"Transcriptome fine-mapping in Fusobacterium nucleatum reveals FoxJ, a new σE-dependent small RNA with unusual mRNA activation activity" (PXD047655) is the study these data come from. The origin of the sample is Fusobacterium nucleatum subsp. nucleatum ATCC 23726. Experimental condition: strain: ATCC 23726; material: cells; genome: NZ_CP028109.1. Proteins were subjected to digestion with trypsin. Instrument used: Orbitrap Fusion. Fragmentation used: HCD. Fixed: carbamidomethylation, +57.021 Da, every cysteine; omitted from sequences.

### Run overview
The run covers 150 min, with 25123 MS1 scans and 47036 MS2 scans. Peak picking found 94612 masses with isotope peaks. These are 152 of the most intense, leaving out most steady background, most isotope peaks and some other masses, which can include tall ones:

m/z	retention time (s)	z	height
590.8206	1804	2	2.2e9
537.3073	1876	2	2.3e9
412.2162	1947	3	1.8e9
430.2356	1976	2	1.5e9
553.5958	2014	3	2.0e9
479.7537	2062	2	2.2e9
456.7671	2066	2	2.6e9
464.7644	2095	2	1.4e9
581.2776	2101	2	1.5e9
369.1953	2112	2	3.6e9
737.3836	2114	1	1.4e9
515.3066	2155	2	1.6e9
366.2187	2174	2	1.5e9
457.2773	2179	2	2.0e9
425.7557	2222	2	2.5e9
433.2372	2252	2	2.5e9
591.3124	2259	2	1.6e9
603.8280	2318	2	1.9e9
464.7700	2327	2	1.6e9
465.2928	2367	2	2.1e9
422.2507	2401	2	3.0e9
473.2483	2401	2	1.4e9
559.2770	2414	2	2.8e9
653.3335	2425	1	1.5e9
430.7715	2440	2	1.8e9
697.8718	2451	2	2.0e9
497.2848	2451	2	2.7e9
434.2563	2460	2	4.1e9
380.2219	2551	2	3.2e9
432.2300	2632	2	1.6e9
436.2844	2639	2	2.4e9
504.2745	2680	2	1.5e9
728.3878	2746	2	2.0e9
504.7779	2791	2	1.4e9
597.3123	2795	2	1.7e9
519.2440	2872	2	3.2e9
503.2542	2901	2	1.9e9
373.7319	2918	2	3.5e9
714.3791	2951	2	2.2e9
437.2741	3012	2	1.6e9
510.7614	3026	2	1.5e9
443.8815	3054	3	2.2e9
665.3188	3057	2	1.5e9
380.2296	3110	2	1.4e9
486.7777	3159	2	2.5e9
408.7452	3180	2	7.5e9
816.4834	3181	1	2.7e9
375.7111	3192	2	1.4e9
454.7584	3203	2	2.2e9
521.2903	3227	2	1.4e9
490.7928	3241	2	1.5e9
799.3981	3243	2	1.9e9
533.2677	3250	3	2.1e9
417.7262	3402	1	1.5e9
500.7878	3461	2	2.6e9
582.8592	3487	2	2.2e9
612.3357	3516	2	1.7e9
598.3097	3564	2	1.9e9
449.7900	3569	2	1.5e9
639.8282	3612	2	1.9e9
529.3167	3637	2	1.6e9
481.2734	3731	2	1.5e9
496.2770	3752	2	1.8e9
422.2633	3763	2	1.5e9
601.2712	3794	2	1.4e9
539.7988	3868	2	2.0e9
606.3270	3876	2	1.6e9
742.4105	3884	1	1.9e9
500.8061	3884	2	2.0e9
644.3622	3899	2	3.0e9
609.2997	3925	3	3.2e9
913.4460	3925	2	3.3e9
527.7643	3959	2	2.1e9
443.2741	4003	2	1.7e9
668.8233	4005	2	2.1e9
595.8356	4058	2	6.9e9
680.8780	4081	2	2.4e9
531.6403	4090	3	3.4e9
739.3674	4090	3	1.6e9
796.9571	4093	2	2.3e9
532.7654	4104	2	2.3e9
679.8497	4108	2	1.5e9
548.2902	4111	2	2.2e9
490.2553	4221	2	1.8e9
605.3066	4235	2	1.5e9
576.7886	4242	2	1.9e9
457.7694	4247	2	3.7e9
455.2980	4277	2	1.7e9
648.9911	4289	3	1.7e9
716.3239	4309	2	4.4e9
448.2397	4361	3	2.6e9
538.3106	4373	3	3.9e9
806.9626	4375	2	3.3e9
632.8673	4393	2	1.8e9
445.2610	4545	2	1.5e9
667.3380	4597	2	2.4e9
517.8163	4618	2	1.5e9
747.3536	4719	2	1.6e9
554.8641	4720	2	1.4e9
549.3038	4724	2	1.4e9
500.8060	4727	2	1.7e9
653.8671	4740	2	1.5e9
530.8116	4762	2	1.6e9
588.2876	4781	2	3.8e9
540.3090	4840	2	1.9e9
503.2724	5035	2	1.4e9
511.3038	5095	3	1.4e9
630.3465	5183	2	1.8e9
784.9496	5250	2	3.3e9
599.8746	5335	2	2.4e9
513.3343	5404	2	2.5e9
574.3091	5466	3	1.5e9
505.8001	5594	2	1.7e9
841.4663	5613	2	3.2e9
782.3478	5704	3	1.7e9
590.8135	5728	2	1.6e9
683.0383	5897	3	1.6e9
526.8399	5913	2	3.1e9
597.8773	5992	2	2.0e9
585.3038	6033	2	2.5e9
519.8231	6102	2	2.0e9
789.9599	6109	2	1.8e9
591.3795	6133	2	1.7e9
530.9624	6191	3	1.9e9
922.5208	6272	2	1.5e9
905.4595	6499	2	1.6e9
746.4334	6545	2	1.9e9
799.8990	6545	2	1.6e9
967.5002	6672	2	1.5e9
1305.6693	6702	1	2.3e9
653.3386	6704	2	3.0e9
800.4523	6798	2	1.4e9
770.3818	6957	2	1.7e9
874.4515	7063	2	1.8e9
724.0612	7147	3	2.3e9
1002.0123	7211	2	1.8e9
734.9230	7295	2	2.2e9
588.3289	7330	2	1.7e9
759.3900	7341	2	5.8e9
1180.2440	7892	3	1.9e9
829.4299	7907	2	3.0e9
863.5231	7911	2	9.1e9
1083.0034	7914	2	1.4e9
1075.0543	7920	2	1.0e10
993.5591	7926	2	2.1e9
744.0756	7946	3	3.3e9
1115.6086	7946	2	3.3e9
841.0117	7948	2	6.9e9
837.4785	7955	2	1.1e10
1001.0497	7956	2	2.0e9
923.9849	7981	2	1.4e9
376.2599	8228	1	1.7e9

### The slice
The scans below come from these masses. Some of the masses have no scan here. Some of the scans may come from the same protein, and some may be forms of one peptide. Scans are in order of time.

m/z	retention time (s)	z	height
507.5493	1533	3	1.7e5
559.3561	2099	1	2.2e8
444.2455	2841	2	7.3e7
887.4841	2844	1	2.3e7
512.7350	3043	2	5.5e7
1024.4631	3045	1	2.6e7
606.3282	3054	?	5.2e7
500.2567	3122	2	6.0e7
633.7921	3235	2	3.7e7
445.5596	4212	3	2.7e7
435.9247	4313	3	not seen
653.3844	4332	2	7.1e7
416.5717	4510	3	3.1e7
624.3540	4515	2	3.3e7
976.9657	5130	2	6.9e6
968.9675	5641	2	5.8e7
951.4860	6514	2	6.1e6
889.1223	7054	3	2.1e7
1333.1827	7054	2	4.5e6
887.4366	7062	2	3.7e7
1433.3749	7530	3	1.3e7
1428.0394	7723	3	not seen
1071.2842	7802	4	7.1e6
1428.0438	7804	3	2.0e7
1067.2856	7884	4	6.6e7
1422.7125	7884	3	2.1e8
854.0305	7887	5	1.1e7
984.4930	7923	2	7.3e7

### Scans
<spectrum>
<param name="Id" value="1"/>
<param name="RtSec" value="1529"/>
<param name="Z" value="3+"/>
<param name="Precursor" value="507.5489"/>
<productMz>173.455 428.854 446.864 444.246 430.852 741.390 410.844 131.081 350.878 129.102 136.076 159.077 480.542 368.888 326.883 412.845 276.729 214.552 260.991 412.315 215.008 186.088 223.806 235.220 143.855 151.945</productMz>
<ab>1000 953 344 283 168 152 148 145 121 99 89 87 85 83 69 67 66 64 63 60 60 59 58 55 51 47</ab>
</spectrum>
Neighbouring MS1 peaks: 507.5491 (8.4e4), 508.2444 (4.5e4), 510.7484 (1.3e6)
ID: no peptide assigned

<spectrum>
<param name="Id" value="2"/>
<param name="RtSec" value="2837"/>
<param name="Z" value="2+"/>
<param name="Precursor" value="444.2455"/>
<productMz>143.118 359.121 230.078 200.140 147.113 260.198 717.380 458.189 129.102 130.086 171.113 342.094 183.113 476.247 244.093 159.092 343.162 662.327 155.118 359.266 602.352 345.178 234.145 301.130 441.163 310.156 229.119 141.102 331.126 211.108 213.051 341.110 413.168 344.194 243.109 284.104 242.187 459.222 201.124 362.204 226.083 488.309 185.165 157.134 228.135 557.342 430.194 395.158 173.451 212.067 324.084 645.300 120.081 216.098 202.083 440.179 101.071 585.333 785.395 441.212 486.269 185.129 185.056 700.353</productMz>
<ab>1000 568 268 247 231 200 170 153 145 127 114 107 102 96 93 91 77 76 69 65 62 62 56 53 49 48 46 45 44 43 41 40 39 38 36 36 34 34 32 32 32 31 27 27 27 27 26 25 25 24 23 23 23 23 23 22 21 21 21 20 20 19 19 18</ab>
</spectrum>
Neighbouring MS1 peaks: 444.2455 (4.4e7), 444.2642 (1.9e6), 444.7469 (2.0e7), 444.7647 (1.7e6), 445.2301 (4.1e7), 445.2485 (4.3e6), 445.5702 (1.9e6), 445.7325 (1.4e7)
ID: GLDNEVIK - confident, 99%
Protein: DNA polymerase III, beta subunit (dnaN, D5RFT5)
Fragment assignments:
- y1, 147.113
- y2, 260.198
- y3, 359.266
- y4, 488.309
- y5, 602.352
- y6, 717.380
- b2, 171.113
- y1-H2O, 129.102
- y1-NH3, 130.086
- y2-H2O, 242.187
- y6-NH3, 700.353
- a2, 143.118
- int DNE-H2O, 341.110
- int LDN, 343.162
- int DNE, 359.121
- int DNEV, 458.189

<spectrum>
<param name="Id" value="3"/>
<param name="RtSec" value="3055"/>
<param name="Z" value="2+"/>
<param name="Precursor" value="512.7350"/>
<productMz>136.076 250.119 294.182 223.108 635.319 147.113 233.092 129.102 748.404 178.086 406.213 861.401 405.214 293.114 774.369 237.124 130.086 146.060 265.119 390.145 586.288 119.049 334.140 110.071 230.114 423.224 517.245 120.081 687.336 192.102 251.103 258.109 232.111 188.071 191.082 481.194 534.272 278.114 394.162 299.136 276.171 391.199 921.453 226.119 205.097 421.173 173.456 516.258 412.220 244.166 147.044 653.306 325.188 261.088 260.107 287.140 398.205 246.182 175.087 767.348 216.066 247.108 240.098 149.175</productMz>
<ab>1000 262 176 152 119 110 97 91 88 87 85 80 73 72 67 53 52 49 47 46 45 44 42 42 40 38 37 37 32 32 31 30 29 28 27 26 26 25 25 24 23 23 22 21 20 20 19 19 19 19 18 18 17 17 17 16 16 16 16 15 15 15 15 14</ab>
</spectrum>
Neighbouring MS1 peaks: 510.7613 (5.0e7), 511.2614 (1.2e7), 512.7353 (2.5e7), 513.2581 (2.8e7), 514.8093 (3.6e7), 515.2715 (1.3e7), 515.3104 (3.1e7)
ID: YSSTYEFK - confident, 99%
Protein: DNA polymerase III, beta subunit (dnaN, D5RFT5)
Fragment assignments:
- y1, 147.113
- y2, 294.182
- y3, 423.224
- y4, 586.288
- y5, 687.336
- y6, 774.369
- y7, 861.401
- b2, 251.103
- y1-H2O, 129.102
- y1-NH3, 130.086
- y2-H2O, 276.171
- y3-H2O, 405.214
- b2-H2O, 233.092
- b4-H2O, 421.173
- a2, 223.108
- int TY-CO, 237.124
- int TY-H2O, 247.108
- int TY, 265.119
- int YE, 293.114
- int TYE, 394.162
- int STYE, 481.194
- immonium F, 120.081
- immonium Y, 136.076
Likely interfering peptide: NYLTQCVK, charge 2, m/z 513.26; its peaks: y2 246.182, b2 278.114, b3 391.199, y3 406.213, y4 534.272, y5 635.319, y6 748.404

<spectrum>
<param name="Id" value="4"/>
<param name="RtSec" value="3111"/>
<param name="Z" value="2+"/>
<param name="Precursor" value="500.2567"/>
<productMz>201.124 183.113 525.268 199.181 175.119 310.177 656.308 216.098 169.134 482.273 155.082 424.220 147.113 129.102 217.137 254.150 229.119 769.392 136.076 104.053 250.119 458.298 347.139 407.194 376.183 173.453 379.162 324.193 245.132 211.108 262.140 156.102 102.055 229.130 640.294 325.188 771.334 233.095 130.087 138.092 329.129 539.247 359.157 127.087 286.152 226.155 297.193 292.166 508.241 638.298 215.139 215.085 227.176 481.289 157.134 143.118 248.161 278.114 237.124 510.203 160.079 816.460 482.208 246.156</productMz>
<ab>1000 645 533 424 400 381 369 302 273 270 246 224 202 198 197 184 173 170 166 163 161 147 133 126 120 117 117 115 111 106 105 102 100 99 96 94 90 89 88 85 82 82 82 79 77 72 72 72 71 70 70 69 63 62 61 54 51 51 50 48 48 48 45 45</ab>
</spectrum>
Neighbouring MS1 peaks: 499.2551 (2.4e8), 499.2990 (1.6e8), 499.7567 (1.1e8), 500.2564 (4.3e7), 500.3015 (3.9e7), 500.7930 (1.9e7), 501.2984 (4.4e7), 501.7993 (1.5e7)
ID: KLHMNNDK - possible, 40%
Protein: DNA polymerase III, beta subunit (dnaN, D5RFT5), if the peptide is right
Fragment assignments:
- y1, 147.113
- y2, 262.140
- y3, 376.183
- y1-H2O, 129.102
- y1-NH3, 130.087
- y3-NH3, 359.157
- immonium M, 104.053

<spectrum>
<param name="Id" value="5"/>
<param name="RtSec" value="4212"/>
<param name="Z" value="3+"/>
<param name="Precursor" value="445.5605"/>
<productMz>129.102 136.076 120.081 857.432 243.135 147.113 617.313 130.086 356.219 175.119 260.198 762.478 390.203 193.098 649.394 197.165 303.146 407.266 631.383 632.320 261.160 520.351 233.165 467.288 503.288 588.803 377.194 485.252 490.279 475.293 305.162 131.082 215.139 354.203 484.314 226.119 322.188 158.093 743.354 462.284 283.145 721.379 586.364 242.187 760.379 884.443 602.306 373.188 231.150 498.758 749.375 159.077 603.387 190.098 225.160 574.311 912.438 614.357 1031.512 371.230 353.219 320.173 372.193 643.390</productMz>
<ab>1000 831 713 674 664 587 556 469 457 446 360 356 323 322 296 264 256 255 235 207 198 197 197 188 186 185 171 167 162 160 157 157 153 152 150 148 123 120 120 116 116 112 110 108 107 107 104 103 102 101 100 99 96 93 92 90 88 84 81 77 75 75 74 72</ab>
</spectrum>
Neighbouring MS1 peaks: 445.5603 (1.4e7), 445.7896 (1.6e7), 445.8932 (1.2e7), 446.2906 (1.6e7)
ID: TGYRPQFYFR - confident, 99%
Protein: Elongation factor Tu (tuf, Q8R603)
Fragment assignments:
- y1, 175.119
- y2, 322.188
- y3, 485.252
- y4, 632.320
- y5, 760.379
- y6, 857.432
- y8²⁺, 588.803
- y9²⁺, 617.313
- b2, 159.077
- y1-NH3, 158.093
- y2-NH3, 305.162
- y5-NH3, 743.354
- y7-NH3²⁺, 498.758
- a2, 131.082
- int PQF, 373.188
- int GYR, 377.194
- immonium F, 120.081
- immonium Y, 136.076

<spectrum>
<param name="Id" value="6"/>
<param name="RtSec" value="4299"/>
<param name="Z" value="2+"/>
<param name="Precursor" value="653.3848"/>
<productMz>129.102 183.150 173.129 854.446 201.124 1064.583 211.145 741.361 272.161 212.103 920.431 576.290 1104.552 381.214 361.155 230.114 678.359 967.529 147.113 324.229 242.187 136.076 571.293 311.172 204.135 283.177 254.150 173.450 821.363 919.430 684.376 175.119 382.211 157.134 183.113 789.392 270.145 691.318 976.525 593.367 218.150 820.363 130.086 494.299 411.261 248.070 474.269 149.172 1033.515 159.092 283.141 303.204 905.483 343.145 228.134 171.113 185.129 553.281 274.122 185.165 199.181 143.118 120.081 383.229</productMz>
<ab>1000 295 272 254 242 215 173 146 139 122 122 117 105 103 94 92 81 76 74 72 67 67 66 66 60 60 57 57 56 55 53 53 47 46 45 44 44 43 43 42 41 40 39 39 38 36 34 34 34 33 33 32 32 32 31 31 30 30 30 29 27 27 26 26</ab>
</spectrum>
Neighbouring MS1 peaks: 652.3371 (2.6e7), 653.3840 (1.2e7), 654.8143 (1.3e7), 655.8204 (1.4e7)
ID: IKPILSCIYAK - confident, 99%
Protein: DNA polymerase III, beta subunit (dnaN, D5RFT5)
Fragment assignments:
- y1, 147.113
- y2, 218.150
- y3, 381.214
- y4, 494.299
- y6, 741.361
- y7, 854.446
- y8, 967.529
- y9, 1064.583
- b2, 242.187
- y1-H2O, 129.102
- y1-NH3, 130.086
- y2-NH3, 201.124
- int PIL, 324.229
- int LSC-H2O, 343.145
- int LSC, 361.155
- int PILS, 411.261
- int PILSC, 571.293
- int PILSCI, 684.376
- immonium Y, 136.076

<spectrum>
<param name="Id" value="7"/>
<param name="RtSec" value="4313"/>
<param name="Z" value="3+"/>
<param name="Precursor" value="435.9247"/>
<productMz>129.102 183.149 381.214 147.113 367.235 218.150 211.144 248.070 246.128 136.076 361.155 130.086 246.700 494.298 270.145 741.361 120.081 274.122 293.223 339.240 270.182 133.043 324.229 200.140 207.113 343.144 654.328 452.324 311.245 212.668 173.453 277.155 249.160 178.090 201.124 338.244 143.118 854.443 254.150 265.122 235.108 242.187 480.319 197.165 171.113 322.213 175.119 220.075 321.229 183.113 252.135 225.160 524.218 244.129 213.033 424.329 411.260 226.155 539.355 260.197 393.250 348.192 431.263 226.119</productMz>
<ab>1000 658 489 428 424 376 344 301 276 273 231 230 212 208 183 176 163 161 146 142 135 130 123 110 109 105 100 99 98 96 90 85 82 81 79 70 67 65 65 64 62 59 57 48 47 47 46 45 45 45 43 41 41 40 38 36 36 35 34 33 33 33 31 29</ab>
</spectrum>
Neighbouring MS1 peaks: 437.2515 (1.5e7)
Same neutral mass as scan 6, at another charge and at about the same time. Shared peaks include that scan's b2, y1, y2, y3, y4, y6 and y7.
ID: IKPILSCIYAK - confident, 99%
Protein: DNA polymerase III, beta subunit (dnaN, D5RFT5)
Fragment assignments:
- y1, 147.113
- y2, 218.150
- y3, 381.214
- y4, 494.298
- y5, 654.328
- y6, 741.361
- y7, 854.443
- b2, 242.187
- b3, 339.240
- b4, 452.324
- y1-H2O, 129.102
- y1-NH3, 130.086
- y2-H2O, 200.140
- y2-NH3, 201.124
- b2-NH3, 225.160
- b3-H2O, 321.229
- b3-NH3, 322.213
- a3, 311.245
- a4, 424.329
- int PIL, 324.229
- int LSC-H2O, 343.144
- int IYA, 348.192
- int LSC, 361.155
- int PILS, 411.260
- int SCIY, 524.218
- immonium C(cam), 133.043
- immonium Y, 136.076

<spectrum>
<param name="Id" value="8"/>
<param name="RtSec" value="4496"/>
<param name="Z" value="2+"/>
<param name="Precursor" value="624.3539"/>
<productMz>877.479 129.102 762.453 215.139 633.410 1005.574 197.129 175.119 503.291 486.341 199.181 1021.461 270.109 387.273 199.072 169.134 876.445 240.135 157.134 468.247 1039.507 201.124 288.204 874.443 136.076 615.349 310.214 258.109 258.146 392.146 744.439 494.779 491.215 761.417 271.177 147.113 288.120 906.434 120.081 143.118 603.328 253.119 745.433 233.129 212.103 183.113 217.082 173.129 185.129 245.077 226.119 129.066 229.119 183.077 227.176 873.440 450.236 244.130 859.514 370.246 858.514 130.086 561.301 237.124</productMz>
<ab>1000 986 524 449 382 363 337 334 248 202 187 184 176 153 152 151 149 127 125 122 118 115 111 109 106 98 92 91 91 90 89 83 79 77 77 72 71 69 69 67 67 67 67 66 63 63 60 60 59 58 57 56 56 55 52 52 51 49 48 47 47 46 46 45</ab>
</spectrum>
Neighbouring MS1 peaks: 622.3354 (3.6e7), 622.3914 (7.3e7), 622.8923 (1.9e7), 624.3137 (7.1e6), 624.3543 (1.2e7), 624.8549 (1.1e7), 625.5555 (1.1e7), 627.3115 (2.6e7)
ID: EIKDEFVVLR - confident, 99%
Protein: DNA polymerase III, beta subunit (dnaN, D5RFT5)
Fragment assignments:
- y1, 175.119
- y2, 288.204
- y3, 387.273
- y4, 486.341
- y5, 633.410
- y6, 762.453
- y7, 877.479
- y8, 1005.574
- y8²⁺, 503.291
- y2-NH3, 271.177
- y3-NH3, 370.246
- y6-H2O, 744.439
- y6-NH3, 745.433
- y8-NH3²⁺, 494.779
- b4-H2O, 468.247
- a2, 215.139
- prec-H2O²⁺, 615.349
- int DE-CO, 217.082
- int KD, 244.130
- int DE, 245.077
- int DEF, 392.146
- int DEFV, 491.215
- immonium F, 120.081

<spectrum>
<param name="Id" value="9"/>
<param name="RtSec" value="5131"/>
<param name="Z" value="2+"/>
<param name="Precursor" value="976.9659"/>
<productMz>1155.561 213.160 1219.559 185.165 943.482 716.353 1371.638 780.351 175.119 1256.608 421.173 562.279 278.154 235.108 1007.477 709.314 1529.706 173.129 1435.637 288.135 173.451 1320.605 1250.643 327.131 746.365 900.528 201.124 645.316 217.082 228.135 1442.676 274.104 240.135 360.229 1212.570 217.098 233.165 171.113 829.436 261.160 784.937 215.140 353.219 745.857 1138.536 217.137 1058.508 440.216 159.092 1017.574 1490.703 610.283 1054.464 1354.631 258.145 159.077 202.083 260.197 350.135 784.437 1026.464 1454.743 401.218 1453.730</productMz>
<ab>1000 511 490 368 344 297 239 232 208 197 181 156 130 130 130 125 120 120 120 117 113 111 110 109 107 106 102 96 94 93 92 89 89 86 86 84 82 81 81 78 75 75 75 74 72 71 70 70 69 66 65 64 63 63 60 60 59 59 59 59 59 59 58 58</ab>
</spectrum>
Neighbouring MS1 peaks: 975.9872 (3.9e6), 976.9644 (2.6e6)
ID: VLFSADTPDNIAM[+15.9949]NCIR - confident, 99%
Protein: DNA polymerase III, beta subunit (dnaN, D5RFT5)
Fragment assignments:
- y1, 175.119
- y4, 562.279
- y5, 709.314
- y6, 780.351
- y8, 1007.477
- y10, 1219.559
- y10²⁺, 610.283
- y11, 1320.605
- y12, 1435.637
- b2, 213.160
- b3, 360.229
- y5-CH4SO, 645.316
- y6-CH4SO, 716.353
- y7-CH4SO, 829.436
- y8-CH4SO, 943.482
- y9-CH4SO, 1058.508
- y11-CH4SO, 1256.608
- y12-CH4SO, 1371.638
- y13-CH4SO, 1442.676
- y14-CH4SO, 1529.706
- b11-H2O, 1155.561
- a2, 185.165
- int SA, 159.077
- int DT, 217.082
- int FS-H2O, 217.098
- int NI, 228.135
- int LF-CO, 233.165
- int FS, 235.108
- int LF, 261.160
- int SAD, 274.104
- int PDN, 327.131
- int FSAD, 421.173
- int PDNI, 440.216

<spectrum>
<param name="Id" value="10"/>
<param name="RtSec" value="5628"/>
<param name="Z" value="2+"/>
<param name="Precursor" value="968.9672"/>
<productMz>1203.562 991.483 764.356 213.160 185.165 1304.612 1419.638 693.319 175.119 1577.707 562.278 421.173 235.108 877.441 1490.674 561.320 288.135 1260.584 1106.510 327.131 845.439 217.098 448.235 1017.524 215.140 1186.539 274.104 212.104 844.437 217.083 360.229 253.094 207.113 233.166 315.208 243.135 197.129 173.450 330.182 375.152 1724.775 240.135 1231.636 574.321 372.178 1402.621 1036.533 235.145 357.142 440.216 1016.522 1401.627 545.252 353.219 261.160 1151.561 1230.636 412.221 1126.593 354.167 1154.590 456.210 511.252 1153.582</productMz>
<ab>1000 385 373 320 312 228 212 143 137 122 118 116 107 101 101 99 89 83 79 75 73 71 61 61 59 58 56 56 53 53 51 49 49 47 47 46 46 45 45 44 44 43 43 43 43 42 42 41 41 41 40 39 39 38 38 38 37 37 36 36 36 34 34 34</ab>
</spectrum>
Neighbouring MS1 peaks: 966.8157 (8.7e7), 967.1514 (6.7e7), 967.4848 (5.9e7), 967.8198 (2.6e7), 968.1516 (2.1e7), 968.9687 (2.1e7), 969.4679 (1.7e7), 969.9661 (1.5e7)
Against scan 9, the neutral mass is about 16.00 Da lighter. Recurring here: that scan's b2, b3, y1 and y4. Shifted by that mass: scan 9's y5 to 693.319, y6 to 764.356, y8 to 991.483, y10 to 1203.562, y11 to 1304.612.
ID: VLFSADTPDNIAMNCIR - confident, 99%
Protein: DNA polymerase III, beta subunit (dnaN, D5RFT5)
Fragment assignments:
- y1, 175.119
- y3, 448.235
- y4, 562.278
- y5, 693.319
- y6, 764.356
- y7, 877.441
- y8, 991.483
- y9, 1106.510
- y10, 1203.562
- y11, 1304.612
- y12, 1419.638
- y13, 1490.674
- y14, 1577.707
- y15, 1724.775
- b2, 213.160
- b3, 360.229
- y4-NH3, 545.252
- y10-NH3, 1186.539
- y12-H2O, 1401.627
- y12-NH3, 1402.621
- a2, 185.165
- int FS-CO, 207.113
- int DT, 217.083
- int FS-H2O, 217.098
- int LF-CO, 233.166
- int FS, 235.108
- int LF, 261.160
- int SAD, 274.104
- int PDN, 327.131
- int SADT, 375.152
- int FSAD, 421.173
- int PDNI, 440.216
- int PDNIA, 511.252

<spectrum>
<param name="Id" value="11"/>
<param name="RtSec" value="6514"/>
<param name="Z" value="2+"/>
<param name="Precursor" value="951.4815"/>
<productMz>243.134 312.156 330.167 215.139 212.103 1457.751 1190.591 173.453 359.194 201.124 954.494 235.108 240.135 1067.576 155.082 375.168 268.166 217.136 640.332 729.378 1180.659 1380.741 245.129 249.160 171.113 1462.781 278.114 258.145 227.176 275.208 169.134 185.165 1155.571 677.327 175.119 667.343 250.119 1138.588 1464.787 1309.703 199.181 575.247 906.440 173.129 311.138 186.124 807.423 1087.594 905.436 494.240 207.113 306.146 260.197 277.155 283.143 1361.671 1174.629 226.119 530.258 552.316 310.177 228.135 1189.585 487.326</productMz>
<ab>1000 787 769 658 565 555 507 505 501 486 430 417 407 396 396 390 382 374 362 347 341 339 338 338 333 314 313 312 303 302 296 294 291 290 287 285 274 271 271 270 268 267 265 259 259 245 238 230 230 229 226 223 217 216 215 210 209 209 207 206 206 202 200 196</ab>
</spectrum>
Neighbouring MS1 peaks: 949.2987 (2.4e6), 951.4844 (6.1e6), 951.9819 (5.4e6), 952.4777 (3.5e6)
ID: FPNYAEILSNISYDKK - probable, 90%
Protein: DNA polymerase III, beta subunit (dnaN, D5RFT5)
Fragment assignments:
- y2, 275.208
- y5, 640.332
- y8, 954.494
- y9, 1067.576
- y10, 1180.659
- y11, 1309.703
- y12, 1380.741
- b2, 245.129
- a2, 217.136
Likely interfering peptide: LESLPGIGQVDIFGNPDK, charge 2, m/z 950.00; its peaks: b2 243.134, b3 330.167, y3 359.194, y5 530.258, y6 677.327, y8 905.436, y11 1189.585

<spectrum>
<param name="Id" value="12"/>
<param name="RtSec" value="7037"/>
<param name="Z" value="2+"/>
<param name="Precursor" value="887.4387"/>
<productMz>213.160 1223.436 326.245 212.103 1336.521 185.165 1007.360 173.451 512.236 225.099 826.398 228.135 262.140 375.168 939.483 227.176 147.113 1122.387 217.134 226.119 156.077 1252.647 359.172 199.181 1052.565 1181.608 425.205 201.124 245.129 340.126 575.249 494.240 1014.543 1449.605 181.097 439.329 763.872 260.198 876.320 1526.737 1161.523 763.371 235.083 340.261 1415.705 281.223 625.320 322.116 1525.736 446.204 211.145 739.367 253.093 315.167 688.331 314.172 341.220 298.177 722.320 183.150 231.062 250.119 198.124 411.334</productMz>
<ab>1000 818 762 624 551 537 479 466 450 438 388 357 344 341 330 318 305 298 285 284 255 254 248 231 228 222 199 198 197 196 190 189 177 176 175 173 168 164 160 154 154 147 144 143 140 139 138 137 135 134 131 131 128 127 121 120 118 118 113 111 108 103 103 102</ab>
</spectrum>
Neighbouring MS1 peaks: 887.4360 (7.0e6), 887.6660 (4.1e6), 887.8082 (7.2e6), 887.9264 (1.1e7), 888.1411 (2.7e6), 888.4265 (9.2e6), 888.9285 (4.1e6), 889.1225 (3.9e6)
Relative to scan 11, the neutral mass is about 128.09 Da lighter. Recurring here: scan 11's b2. Shifted by that mass: that scan's y5 to 512.236 (y4 here), y8 to 826.398 (y7 here), y9 to 939.483 (y8 here), y10 to 1052.565 (y9 here), y11 to 1181.608 (y10 here).
ID: FPNYAEILSNISYDK - confident, 99%
Protein: DNA polymerase III, beta subunit (dnaN, D5RFT5)
Fragment assignments:
- y1, 147.113
- y2, 262.140
- y3, 425.205
- y4, 512.236
- y5, 625.320
- y6, 739.367
- y7, 826.398
- y8, 939.483
- y9, 1052.565
- y10, 1181.608
- y11, 1252.647
- y12, 1415.705
- b2, 245.129
- b3, 359.172
- b6, 722.320
- a2, 217.134
- int AEI, 314.172
- int LSN, 315.167
- int PNY, 375.168
- int PNYA, 446.204
- int PNYAE, 575.249
- int PNYAEI, 688.331

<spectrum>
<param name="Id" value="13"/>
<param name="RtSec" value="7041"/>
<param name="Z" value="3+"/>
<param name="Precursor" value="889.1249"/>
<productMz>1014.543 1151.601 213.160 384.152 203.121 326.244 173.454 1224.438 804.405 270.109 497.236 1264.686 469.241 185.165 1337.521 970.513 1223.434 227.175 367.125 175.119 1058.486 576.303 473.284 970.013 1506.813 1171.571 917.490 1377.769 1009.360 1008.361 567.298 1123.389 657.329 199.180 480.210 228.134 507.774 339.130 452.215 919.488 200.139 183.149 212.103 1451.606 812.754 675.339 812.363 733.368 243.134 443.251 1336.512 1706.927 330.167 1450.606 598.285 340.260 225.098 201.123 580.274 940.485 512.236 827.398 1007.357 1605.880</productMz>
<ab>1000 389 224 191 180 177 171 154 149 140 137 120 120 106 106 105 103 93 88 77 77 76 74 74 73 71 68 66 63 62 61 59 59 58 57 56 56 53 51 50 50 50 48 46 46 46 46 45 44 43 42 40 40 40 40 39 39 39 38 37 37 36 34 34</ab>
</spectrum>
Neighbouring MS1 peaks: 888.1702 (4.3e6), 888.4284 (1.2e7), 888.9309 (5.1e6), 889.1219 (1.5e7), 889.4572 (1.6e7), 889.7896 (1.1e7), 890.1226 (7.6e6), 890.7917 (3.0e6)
ID: VMPGDNITMTVELIHPIAMEQGLR - confident, 99%
Protein: Elongation factor Tu (tuf, Q8R603)
Fragment assignments:
- y1, 175.119
- y4, 473.284
- y6, 733.368
- y7, 804.405
- y8, 917.490
- y9, 1014.543
- y9²⁺, 507.774
- y10, 1151.601
- y10²⁺, 576.303
- y11, 1264.686
- y12, 1377.769
- y13, 1506.813
- y14, 1605.880
- y15, 1706.927
- y16²⁺, 919.488
- y17²⁺, 970.013
- y10-H2O²⁺, 567.298
- a2, 203.121
- int LI-CO, 199.180
- int NI-CO, 200.139
- int TV, 201.123
- int LI, 227.175
- int NI, 228.134
- int EL, 243.134
- int PGD, 270.109
- int TVE, 330.167
- int PGDN, 384.152
- int TVEL, 443.251
- int PGDNI, 497.236
- int PGDNIT, 598.285
- y17²⁺+i, 970.513

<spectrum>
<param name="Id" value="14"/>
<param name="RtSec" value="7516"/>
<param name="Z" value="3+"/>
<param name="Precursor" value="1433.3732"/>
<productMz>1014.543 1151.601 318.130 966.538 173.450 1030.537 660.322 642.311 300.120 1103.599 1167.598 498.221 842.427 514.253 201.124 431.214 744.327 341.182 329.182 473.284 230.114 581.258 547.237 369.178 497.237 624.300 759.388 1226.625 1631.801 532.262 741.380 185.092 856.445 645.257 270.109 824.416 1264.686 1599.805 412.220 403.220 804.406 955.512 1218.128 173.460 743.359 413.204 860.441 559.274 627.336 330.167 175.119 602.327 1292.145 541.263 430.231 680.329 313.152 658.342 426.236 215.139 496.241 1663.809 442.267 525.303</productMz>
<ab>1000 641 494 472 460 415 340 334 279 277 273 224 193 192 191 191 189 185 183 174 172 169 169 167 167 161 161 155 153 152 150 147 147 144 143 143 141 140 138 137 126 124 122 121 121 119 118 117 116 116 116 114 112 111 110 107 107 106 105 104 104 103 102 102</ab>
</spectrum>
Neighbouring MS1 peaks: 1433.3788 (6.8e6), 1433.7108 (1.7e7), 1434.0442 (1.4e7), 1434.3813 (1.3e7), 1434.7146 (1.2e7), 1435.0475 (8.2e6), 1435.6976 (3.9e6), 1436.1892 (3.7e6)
Against scan 13, the neutral mass is about 1632.74 Da heavier. Recurring here: scan 13's y1, y4, y7, y9, y10 and y11.
ID: TTDITGAVTLPDGVEM[+15.9949]VM[+15.9949]PGDNITMTVELIHPIAMEQGLR - probable, 85%
Protein: Elongation factor Tu (tuf, Q8R603)
Fragment assignments:
- y1, 175.119
- y4, 473.284
- y5, 602.327
- y7, 804.406
- y9, 1014.543
- y10, 1151.601
- y11, 1264.686
- y22²⁺, 1218.128
- b3, 318.130
- b4, 431.214
- b5, 532.262
- b7, 660.322
- b8, 759.388
- b9, 860.441
- b2-H2O, 185.092
- b3-H2O, 300.120
- b4-H2O, 413.204
- b5-H2O, 514.253
- b7-H2O, 642.311
- b8-H2O, 741.380
- b9-H2O, 842.427
- b10-H2O, 955.512
- b12-H2O, 1167.598
- a4, 403.220
- int VT, 201.124
- int IT, 215.139
- int TGA, 230.114
- int PDG, 270.109
- int NIT, 329.182
- int TDI, 330.167
- int PDGV, 369.178
- int PGDNI, 497.237
- int PDGVE, 498.221
- int PDGVEM[+15.9949], 645.257

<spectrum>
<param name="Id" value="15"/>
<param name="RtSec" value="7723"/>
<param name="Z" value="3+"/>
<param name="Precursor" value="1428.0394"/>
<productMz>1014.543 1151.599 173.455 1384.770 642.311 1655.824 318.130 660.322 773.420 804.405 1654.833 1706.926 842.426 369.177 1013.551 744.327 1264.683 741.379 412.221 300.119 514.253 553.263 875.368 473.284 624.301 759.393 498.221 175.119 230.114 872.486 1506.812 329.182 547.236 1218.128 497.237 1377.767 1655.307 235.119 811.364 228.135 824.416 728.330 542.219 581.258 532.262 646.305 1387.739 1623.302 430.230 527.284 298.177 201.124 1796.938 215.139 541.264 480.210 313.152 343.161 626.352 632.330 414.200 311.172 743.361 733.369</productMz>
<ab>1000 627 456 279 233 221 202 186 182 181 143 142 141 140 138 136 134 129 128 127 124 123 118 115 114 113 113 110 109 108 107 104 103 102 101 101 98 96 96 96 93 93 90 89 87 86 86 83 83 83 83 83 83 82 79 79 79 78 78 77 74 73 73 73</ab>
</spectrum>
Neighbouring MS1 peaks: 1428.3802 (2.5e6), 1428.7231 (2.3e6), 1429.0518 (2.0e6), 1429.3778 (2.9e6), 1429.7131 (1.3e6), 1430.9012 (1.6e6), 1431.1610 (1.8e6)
Compared with scan 14, this peptide measures about 16.00 Da lighter. The peaks in common include that scan's b8, y1, y4, y7, y9, y10, y11 and y22²⁺.
ID: TTDITGAVTLPDGVEMVM[+15.9949]PGDNITMTVELIHPIAMEQGLR - possible, 50%; alternatively TTDITGAVTLPDGVEM[+15.9949]VMPGDNITMTVELIHPIAMEQGLR - unlikely, 35%
Protein: Elongation factor Tu (tuf, Q8R603)
Fragment assignments (best match):
- y1, 175.119
- y4, 473.284
- y6, 733.369
- y7, 804.405
- y9, 1014.543
- y10, 1151.599
- y11, 1264.683
- y12, 1377.767
- y13, 1506.812
- y15, 1706.926
- y22²⁺, 1218.128
- y30²⁺, 1655.307
- b3, 318.130
- b5, 532.262
- b7, 660.322
- b8, 759.393
- y30-CH4SO²⁺, 1623.302
- b3-H2O, 300.119
- b5-H2O, 514.253
- b7-H2O, 642.311
- b8-H2O, 741.379
- b9-H2O, 842.426
- a7, 632.330
- int VT, 201.124
- int IT, 215.139
- int NI, 228.135
- int TGA, 230.114
- int HP, 235.119
- int NIT-H2O, 311.172
- int NIT, 329.182
- int DNI, 343.161
- int PDGV, 369.177
- int PGDNI, 497.237
- int PDGVE, 498.221

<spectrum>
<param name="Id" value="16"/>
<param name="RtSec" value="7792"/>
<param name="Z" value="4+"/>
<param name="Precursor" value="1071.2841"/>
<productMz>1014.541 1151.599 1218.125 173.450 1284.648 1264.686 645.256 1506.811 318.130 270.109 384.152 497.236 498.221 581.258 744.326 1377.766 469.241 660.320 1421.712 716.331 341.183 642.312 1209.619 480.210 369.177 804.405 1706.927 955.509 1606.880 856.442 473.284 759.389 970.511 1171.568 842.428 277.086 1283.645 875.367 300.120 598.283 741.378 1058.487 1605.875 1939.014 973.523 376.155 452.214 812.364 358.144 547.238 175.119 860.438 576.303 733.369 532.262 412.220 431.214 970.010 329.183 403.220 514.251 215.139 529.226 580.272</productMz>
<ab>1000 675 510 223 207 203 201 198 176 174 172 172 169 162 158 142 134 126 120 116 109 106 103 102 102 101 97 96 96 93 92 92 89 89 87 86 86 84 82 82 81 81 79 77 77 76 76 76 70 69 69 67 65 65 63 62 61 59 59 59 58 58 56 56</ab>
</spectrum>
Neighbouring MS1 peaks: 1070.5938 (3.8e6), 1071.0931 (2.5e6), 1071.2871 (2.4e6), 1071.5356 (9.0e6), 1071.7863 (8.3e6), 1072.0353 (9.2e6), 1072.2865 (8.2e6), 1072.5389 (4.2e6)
Compared with scan 14, this peptide measures about 15.99 Da lighter. The peaks in common include that scan's b9, y1, y4, y7, y9, y10, y11 and y22²⁺.
ID: TTDITGAVTLPDGVEM[+15.9949]VMPGDNITMTVELIHPIAMEQGLR - probable, 90%; alternatively TTDITGAVTLPDGVEMVM[+15.9949]PGDNITMTVELIHPIAMEQGLR - unlikely, 10%
Protein: Elongation factor Tu (tuf, Q8R603)
Fragment assignments (best match):
- y1, 175.119
- y4, 473.284
- y6, 733.369
- y7, 804.405
- y9, 1014.541
- y10, 1151.599
- y10²⁺, 576.303
- y11, 1264.686
- y12, 1377.766
- y13, 1506.811
- y14, 1605.875
- y15, 1706.927
- y17, 1939.014
- y17²⁺, 970.010
- y22²⁺, 1218.125
- y23²⁺, 1283.645
- y36³⁺, 1284.648
- b3, 318.130
- b4, 431.214
- b5, 532.262
- b7, 660.320
- b8, 759.389
- b9, 860.438
- b10, 973.523
- y22-NH3²⁺, 1209.619
- b3-H2O, 300.120
- b5-H2O, 514.251
- b7-H2O, 642.312
- b8-H2O, 741.378
- b9-H2O, 842.428
- b10-H2O, 955.509
- a4, 403.220
- int IT, 215.139
- int PDG, 270.109
- int EM[+15.9949], 277.086
- int NIT, 329.183
- int VEM[+15.9949]-H2O, 358.144
- int PDGV, 369.177
- int VEM[+15.9949], 376.155
- int PGDN, 384.152
- int PGDNI, 497.236
- int PDGVE, 498.221
- int PGDNIT, 598.283
- int PDGVEM[+15.9949], 645.256
- y17²⁺+i, 970.511
- y14+i, 1606.880

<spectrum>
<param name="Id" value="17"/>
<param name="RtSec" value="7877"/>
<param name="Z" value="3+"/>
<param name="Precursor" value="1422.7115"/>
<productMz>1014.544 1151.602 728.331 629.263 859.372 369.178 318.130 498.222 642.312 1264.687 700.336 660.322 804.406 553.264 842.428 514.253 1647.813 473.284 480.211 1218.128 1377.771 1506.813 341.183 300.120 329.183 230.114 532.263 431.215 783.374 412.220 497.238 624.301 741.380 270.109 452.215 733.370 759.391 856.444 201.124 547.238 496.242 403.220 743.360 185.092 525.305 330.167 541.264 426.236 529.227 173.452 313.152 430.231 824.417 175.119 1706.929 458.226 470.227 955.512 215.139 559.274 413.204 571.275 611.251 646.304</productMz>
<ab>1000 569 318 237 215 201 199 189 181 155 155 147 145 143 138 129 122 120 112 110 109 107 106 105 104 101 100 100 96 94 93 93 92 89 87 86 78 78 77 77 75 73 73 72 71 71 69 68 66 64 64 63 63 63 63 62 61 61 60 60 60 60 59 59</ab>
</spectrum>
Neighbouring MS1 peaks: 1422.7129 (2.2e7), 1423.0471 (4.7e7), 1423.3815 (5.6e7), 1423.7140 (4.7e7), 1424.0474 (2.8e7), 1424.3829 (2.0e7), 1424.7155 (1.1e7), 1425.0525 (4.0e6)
Compared with scan 16, this peptide measures about 15.99 Da lighter. Shared peaks include scan 16's y7, y9, y10, y11, y12, y13, y15 and y22²⁺.
ID: TTDITGAVTLPDGVEMVMPGDNITMTVELIHPIAMEQGLR - probable, 90%
Protein: Elongation factor Tu (tuf, Q8R603)
Fragment assignments:
- y1, 175.119
- y4, 473.284
- y6, 733.370
- y7, 804.406
- y9, 1014.544
- y10, 1151.602
- y11, 1264.687
- y12, 1377.771
- y13, 1506.813
- y15, 1706.929
- y22²⁺, 1218.128
- b3, 318.130
- b4, 431.215
- b5, 532.263
- b7, 660.322
- b8, 759.391
- b2-H2O, 185.092
- b3-H2O, 300.120
- b4-H2O, 413.204
- b5-H2O, 514.253
- b6-H2O, 571.275
- b7-H2O, 642.312
- b8-H2O, 741.380
- b9-H2O, 842.428
- b10-H2O, 955.512
- a4, 403.220
- int VT, 201.124
- int IT, 215.139
- int TGA, 230.114
- int PDG, 270.109
- int NIT, 329.183
- int TDI, 330.167
- int PDGV, 369.178
- int PGDNI, 497.238
- int PDGVE, 498.222
- int PDGVEM, 629.263

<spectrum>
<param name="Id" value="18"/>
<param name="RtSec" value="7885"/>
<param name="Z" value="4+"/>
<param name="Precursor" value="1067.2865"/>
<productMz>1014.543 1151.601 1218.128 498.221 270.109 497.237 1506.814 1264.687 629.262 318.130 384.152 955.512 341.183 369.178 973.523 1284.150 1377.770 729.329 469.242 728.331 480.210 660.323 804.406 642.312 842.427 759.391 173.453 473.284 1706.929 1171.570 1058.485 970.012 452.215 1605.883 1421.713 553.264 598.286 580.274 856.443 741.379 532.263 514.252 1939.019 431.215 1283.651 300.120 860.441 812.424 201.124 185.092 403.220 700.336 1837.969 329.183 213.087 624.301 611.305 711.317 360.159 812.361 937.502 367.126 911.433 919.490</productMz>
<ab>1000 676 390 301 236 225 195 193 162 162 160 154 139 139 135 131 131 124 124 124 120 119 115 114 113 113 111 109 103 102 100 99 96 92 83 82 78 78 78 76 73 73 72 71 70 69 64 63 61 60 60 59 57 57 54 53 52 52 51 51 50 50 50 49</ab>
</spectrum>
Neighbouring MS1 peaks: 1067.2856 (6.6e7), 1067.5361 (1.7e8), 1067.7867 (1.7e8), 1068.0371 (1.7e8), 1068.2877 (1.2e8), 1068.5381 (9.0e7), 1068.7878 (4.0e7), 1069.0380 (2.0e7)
Same neutral mass as scan 17, at another charge and at about the same time. Recurring here: scan 17's y7, y9, y10, y11, y12, y13, y15 and y22²⁺.
ID: TTDITGAVTLPDGVEMVMPGDNITMTVELIHPIAMEQGLR - confident, 99%
Protein: Elongation factor Tu (tuf, Q8R603)
Fragment assignments:
- y4, 473.284
- y7, 804.406
- y9, 1014.543
- y10, 1151.601
- y11, 1264.687
- y12, 1377.770
- y13, 1506.814
- y14, 1605.883
- y15, 1706.929
- y16, 1837.969
- y16²⁺, 919.490
- y17, 1939.019
- y17²⁺, 970.012
- y22²⁺, 1218.128
- y22³⁺, 812.424
- y23²⁺, 1283.651
- b3, 318.130
- b4, 431.215
- b5, 532.263
- b7, 660.323
- b8, 759.391
- b9, 860.441
- b10, 973.523
- b2-H2O, 185.092
- b3-H2O, 300.120
- b5-H2O, 514.252
- b7-H2O, 642.312
- b8-H2O, 741.379
- b9-H2O, 842.427
- b10-H2O, 955.512
- a4, 403.220
- int VT, 201.124
- int PD, 213.087
- int PDG, 270.109
- int NIT, 329.183
- int VEM, 360.159
- int PDGV, 369.178
- int PGDN, 384.152
- int PGDNI, 497.237
- int PDGVE, 498.221
- int PGDNIT, 598.286
- int PDGVEM, 629.262
- y23²⁺+i, 1284.150

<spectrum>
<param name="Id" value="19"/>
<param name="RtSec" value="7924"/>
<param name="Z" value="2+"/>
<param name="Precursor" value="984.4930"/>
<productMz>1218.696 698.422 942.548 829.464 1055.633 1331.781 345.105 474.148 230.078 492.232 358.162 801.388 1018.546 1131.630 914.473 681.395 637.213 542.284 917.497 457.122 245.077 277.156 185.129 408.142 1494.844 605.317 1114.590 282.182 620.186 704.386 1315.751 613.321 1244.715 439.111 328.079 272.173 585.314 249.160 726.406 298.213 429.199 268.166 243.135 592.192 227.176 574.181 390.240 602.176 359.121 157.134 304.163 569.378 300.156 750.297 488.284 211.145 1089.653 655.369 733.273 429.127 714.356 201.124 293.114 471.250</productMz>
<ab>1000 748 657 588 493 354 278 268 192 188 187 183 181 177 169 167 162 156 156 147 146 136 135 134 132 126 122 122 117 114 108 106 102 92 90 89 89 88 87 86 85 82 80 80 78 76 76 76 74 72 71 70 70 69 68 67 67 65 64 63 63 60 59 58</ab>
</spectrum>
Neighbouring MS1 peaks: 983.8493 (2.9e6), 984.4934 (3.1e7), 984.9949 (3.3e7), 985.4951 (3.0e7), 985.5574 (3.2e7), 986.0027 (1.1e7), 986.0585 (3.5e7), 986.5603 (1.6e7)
ID: DNDEYIYILMPLALRE - confident, 99%
Protein: DNA polymerase III, beta subunit (dnaN, D5RFT5)
Fragment assignments:
- y2, 304.163
- y4, 488.284
- y6, 698.422
- y7, 829.464
- y8, 942.548
- y9, 1055.633
- y10, 1218.696
- y11, 1331.781
- y12, 1494.844
- b2, 230.078
- b3, 345.105
- b4, 474.148
- b5, 637.213
- b6, 750.297
- y6-NH3, 681.395
- b3-NH3, 328.079
- b4-NH3, 457.122
- b5-NH3, 620.186
- b6-NH3, 733.273
- int LA-CO, 157.134
- int LA, 185.129
- int PL, 211.145
- int IL, 227.176
- int DE, 245.077
- int YI-CO, 249.160
- int YI, 277.156
- int PLA, 282.182
- int EY, 293.114
- int LAL, 298.213
- int NDE, 359.121
- int IYI, 390.240
- int DEY, 408.142

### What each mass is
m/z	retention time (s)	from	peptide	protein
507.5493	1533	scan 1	unassigned	-
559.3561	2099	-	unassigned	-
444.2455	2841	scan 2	GLDNEVIK	dnaN
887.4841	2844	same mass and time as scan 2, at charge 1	GLDNEVIK	dnaN
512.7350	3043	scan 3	YSSTYEFK	dnaN
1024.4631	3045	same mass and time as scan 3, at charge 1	YSSTYEFK	dnaN
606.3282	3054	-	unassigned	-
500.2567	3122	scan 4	KLHMNNDK (only a guess)	dnaN, if the peptide is right
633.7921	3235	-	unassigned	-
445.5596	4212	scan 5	TGYRPQFYFR	tuf
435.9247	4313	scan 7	IKPILSCIYAK	dnaN
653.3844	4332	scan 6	IKPILSCIYAK	dnaN
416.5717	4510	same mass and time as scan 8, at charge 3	EIKDEFVVLR	dnaN
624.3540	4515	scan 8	EIKDEFVVLR	dnaN
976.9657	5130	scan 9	VLFSADTPDNIAM[+15.9949]NCIR	dnaN
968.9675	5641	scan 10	VLFSADTPDNIAMNCIR	dnaN
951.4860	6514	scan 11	FPNYAEILSNISYDKK	dnaN
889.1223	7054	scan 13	VMPGDNITMTVELIHPIAMEQGLR	tuf
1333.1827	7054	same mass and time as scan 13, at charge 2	VMPGDNITMTVELIHPIAMEQGLR	tuf
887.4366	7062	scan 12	FPNYAEILSNISYDK	dnaN
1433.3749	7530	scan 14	TTDITGAVTLPDGVEM[+15.9949]VM[+15.9949]PGDNITMTVELIHPIAMEQGLR	tuf
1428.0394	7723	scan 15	TTDITGAVTLPDGVEMVM[+15.9949]PGDNITMTVELIHPIAMEQGLR (site uncertain)	tuf
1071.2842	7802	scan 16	TTDITGAVTLPDGVEM[+15.9949]VMPGDNITMTVELIHPIAMEQGLR (site uncertain)	tuf
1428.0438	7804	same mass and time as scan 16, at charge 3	TTDITGAVTLPDGVEM[+15.9949]VMPGDNITMTVELIHPIAMEQGLR (site uncertain)	tuf
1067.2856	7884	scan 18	TTDITGAVTLPDGVEMVMPGDNITMTVELIHPIAMEQGLR	tuf
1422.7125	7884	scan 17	TTDITGAVTLPDGVEMVMPGDNITMTVELIHPIAMEQGLR	tuf
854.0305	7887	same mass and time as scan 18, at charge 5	TTDITGAVTLPDGVEMVMPGDNITMTVELIHPIAMEQGLR	tuf
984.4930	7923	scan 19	DNDEYIYILMPLALRE	dnaN

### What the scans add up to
- Scans 2, 3, 6, 7, 8, 9, 10, 11, 12 and 19: 8 peptides of DNA polymerase III, beta subunit (dnaN, D5RFT5). These scans cover residues 26-36, 81-90, 146-162, 212-219, 245-260, 287-294 and 366-381 of its 381 residues. Scan 4 may belong here too.
- Scans 5, 13, 14, 15, 16, 17 and 18: 3 peptides of Elongation factor Tu (tuf, Q8R603). These scans cover residues 325-374 of its 394 residues.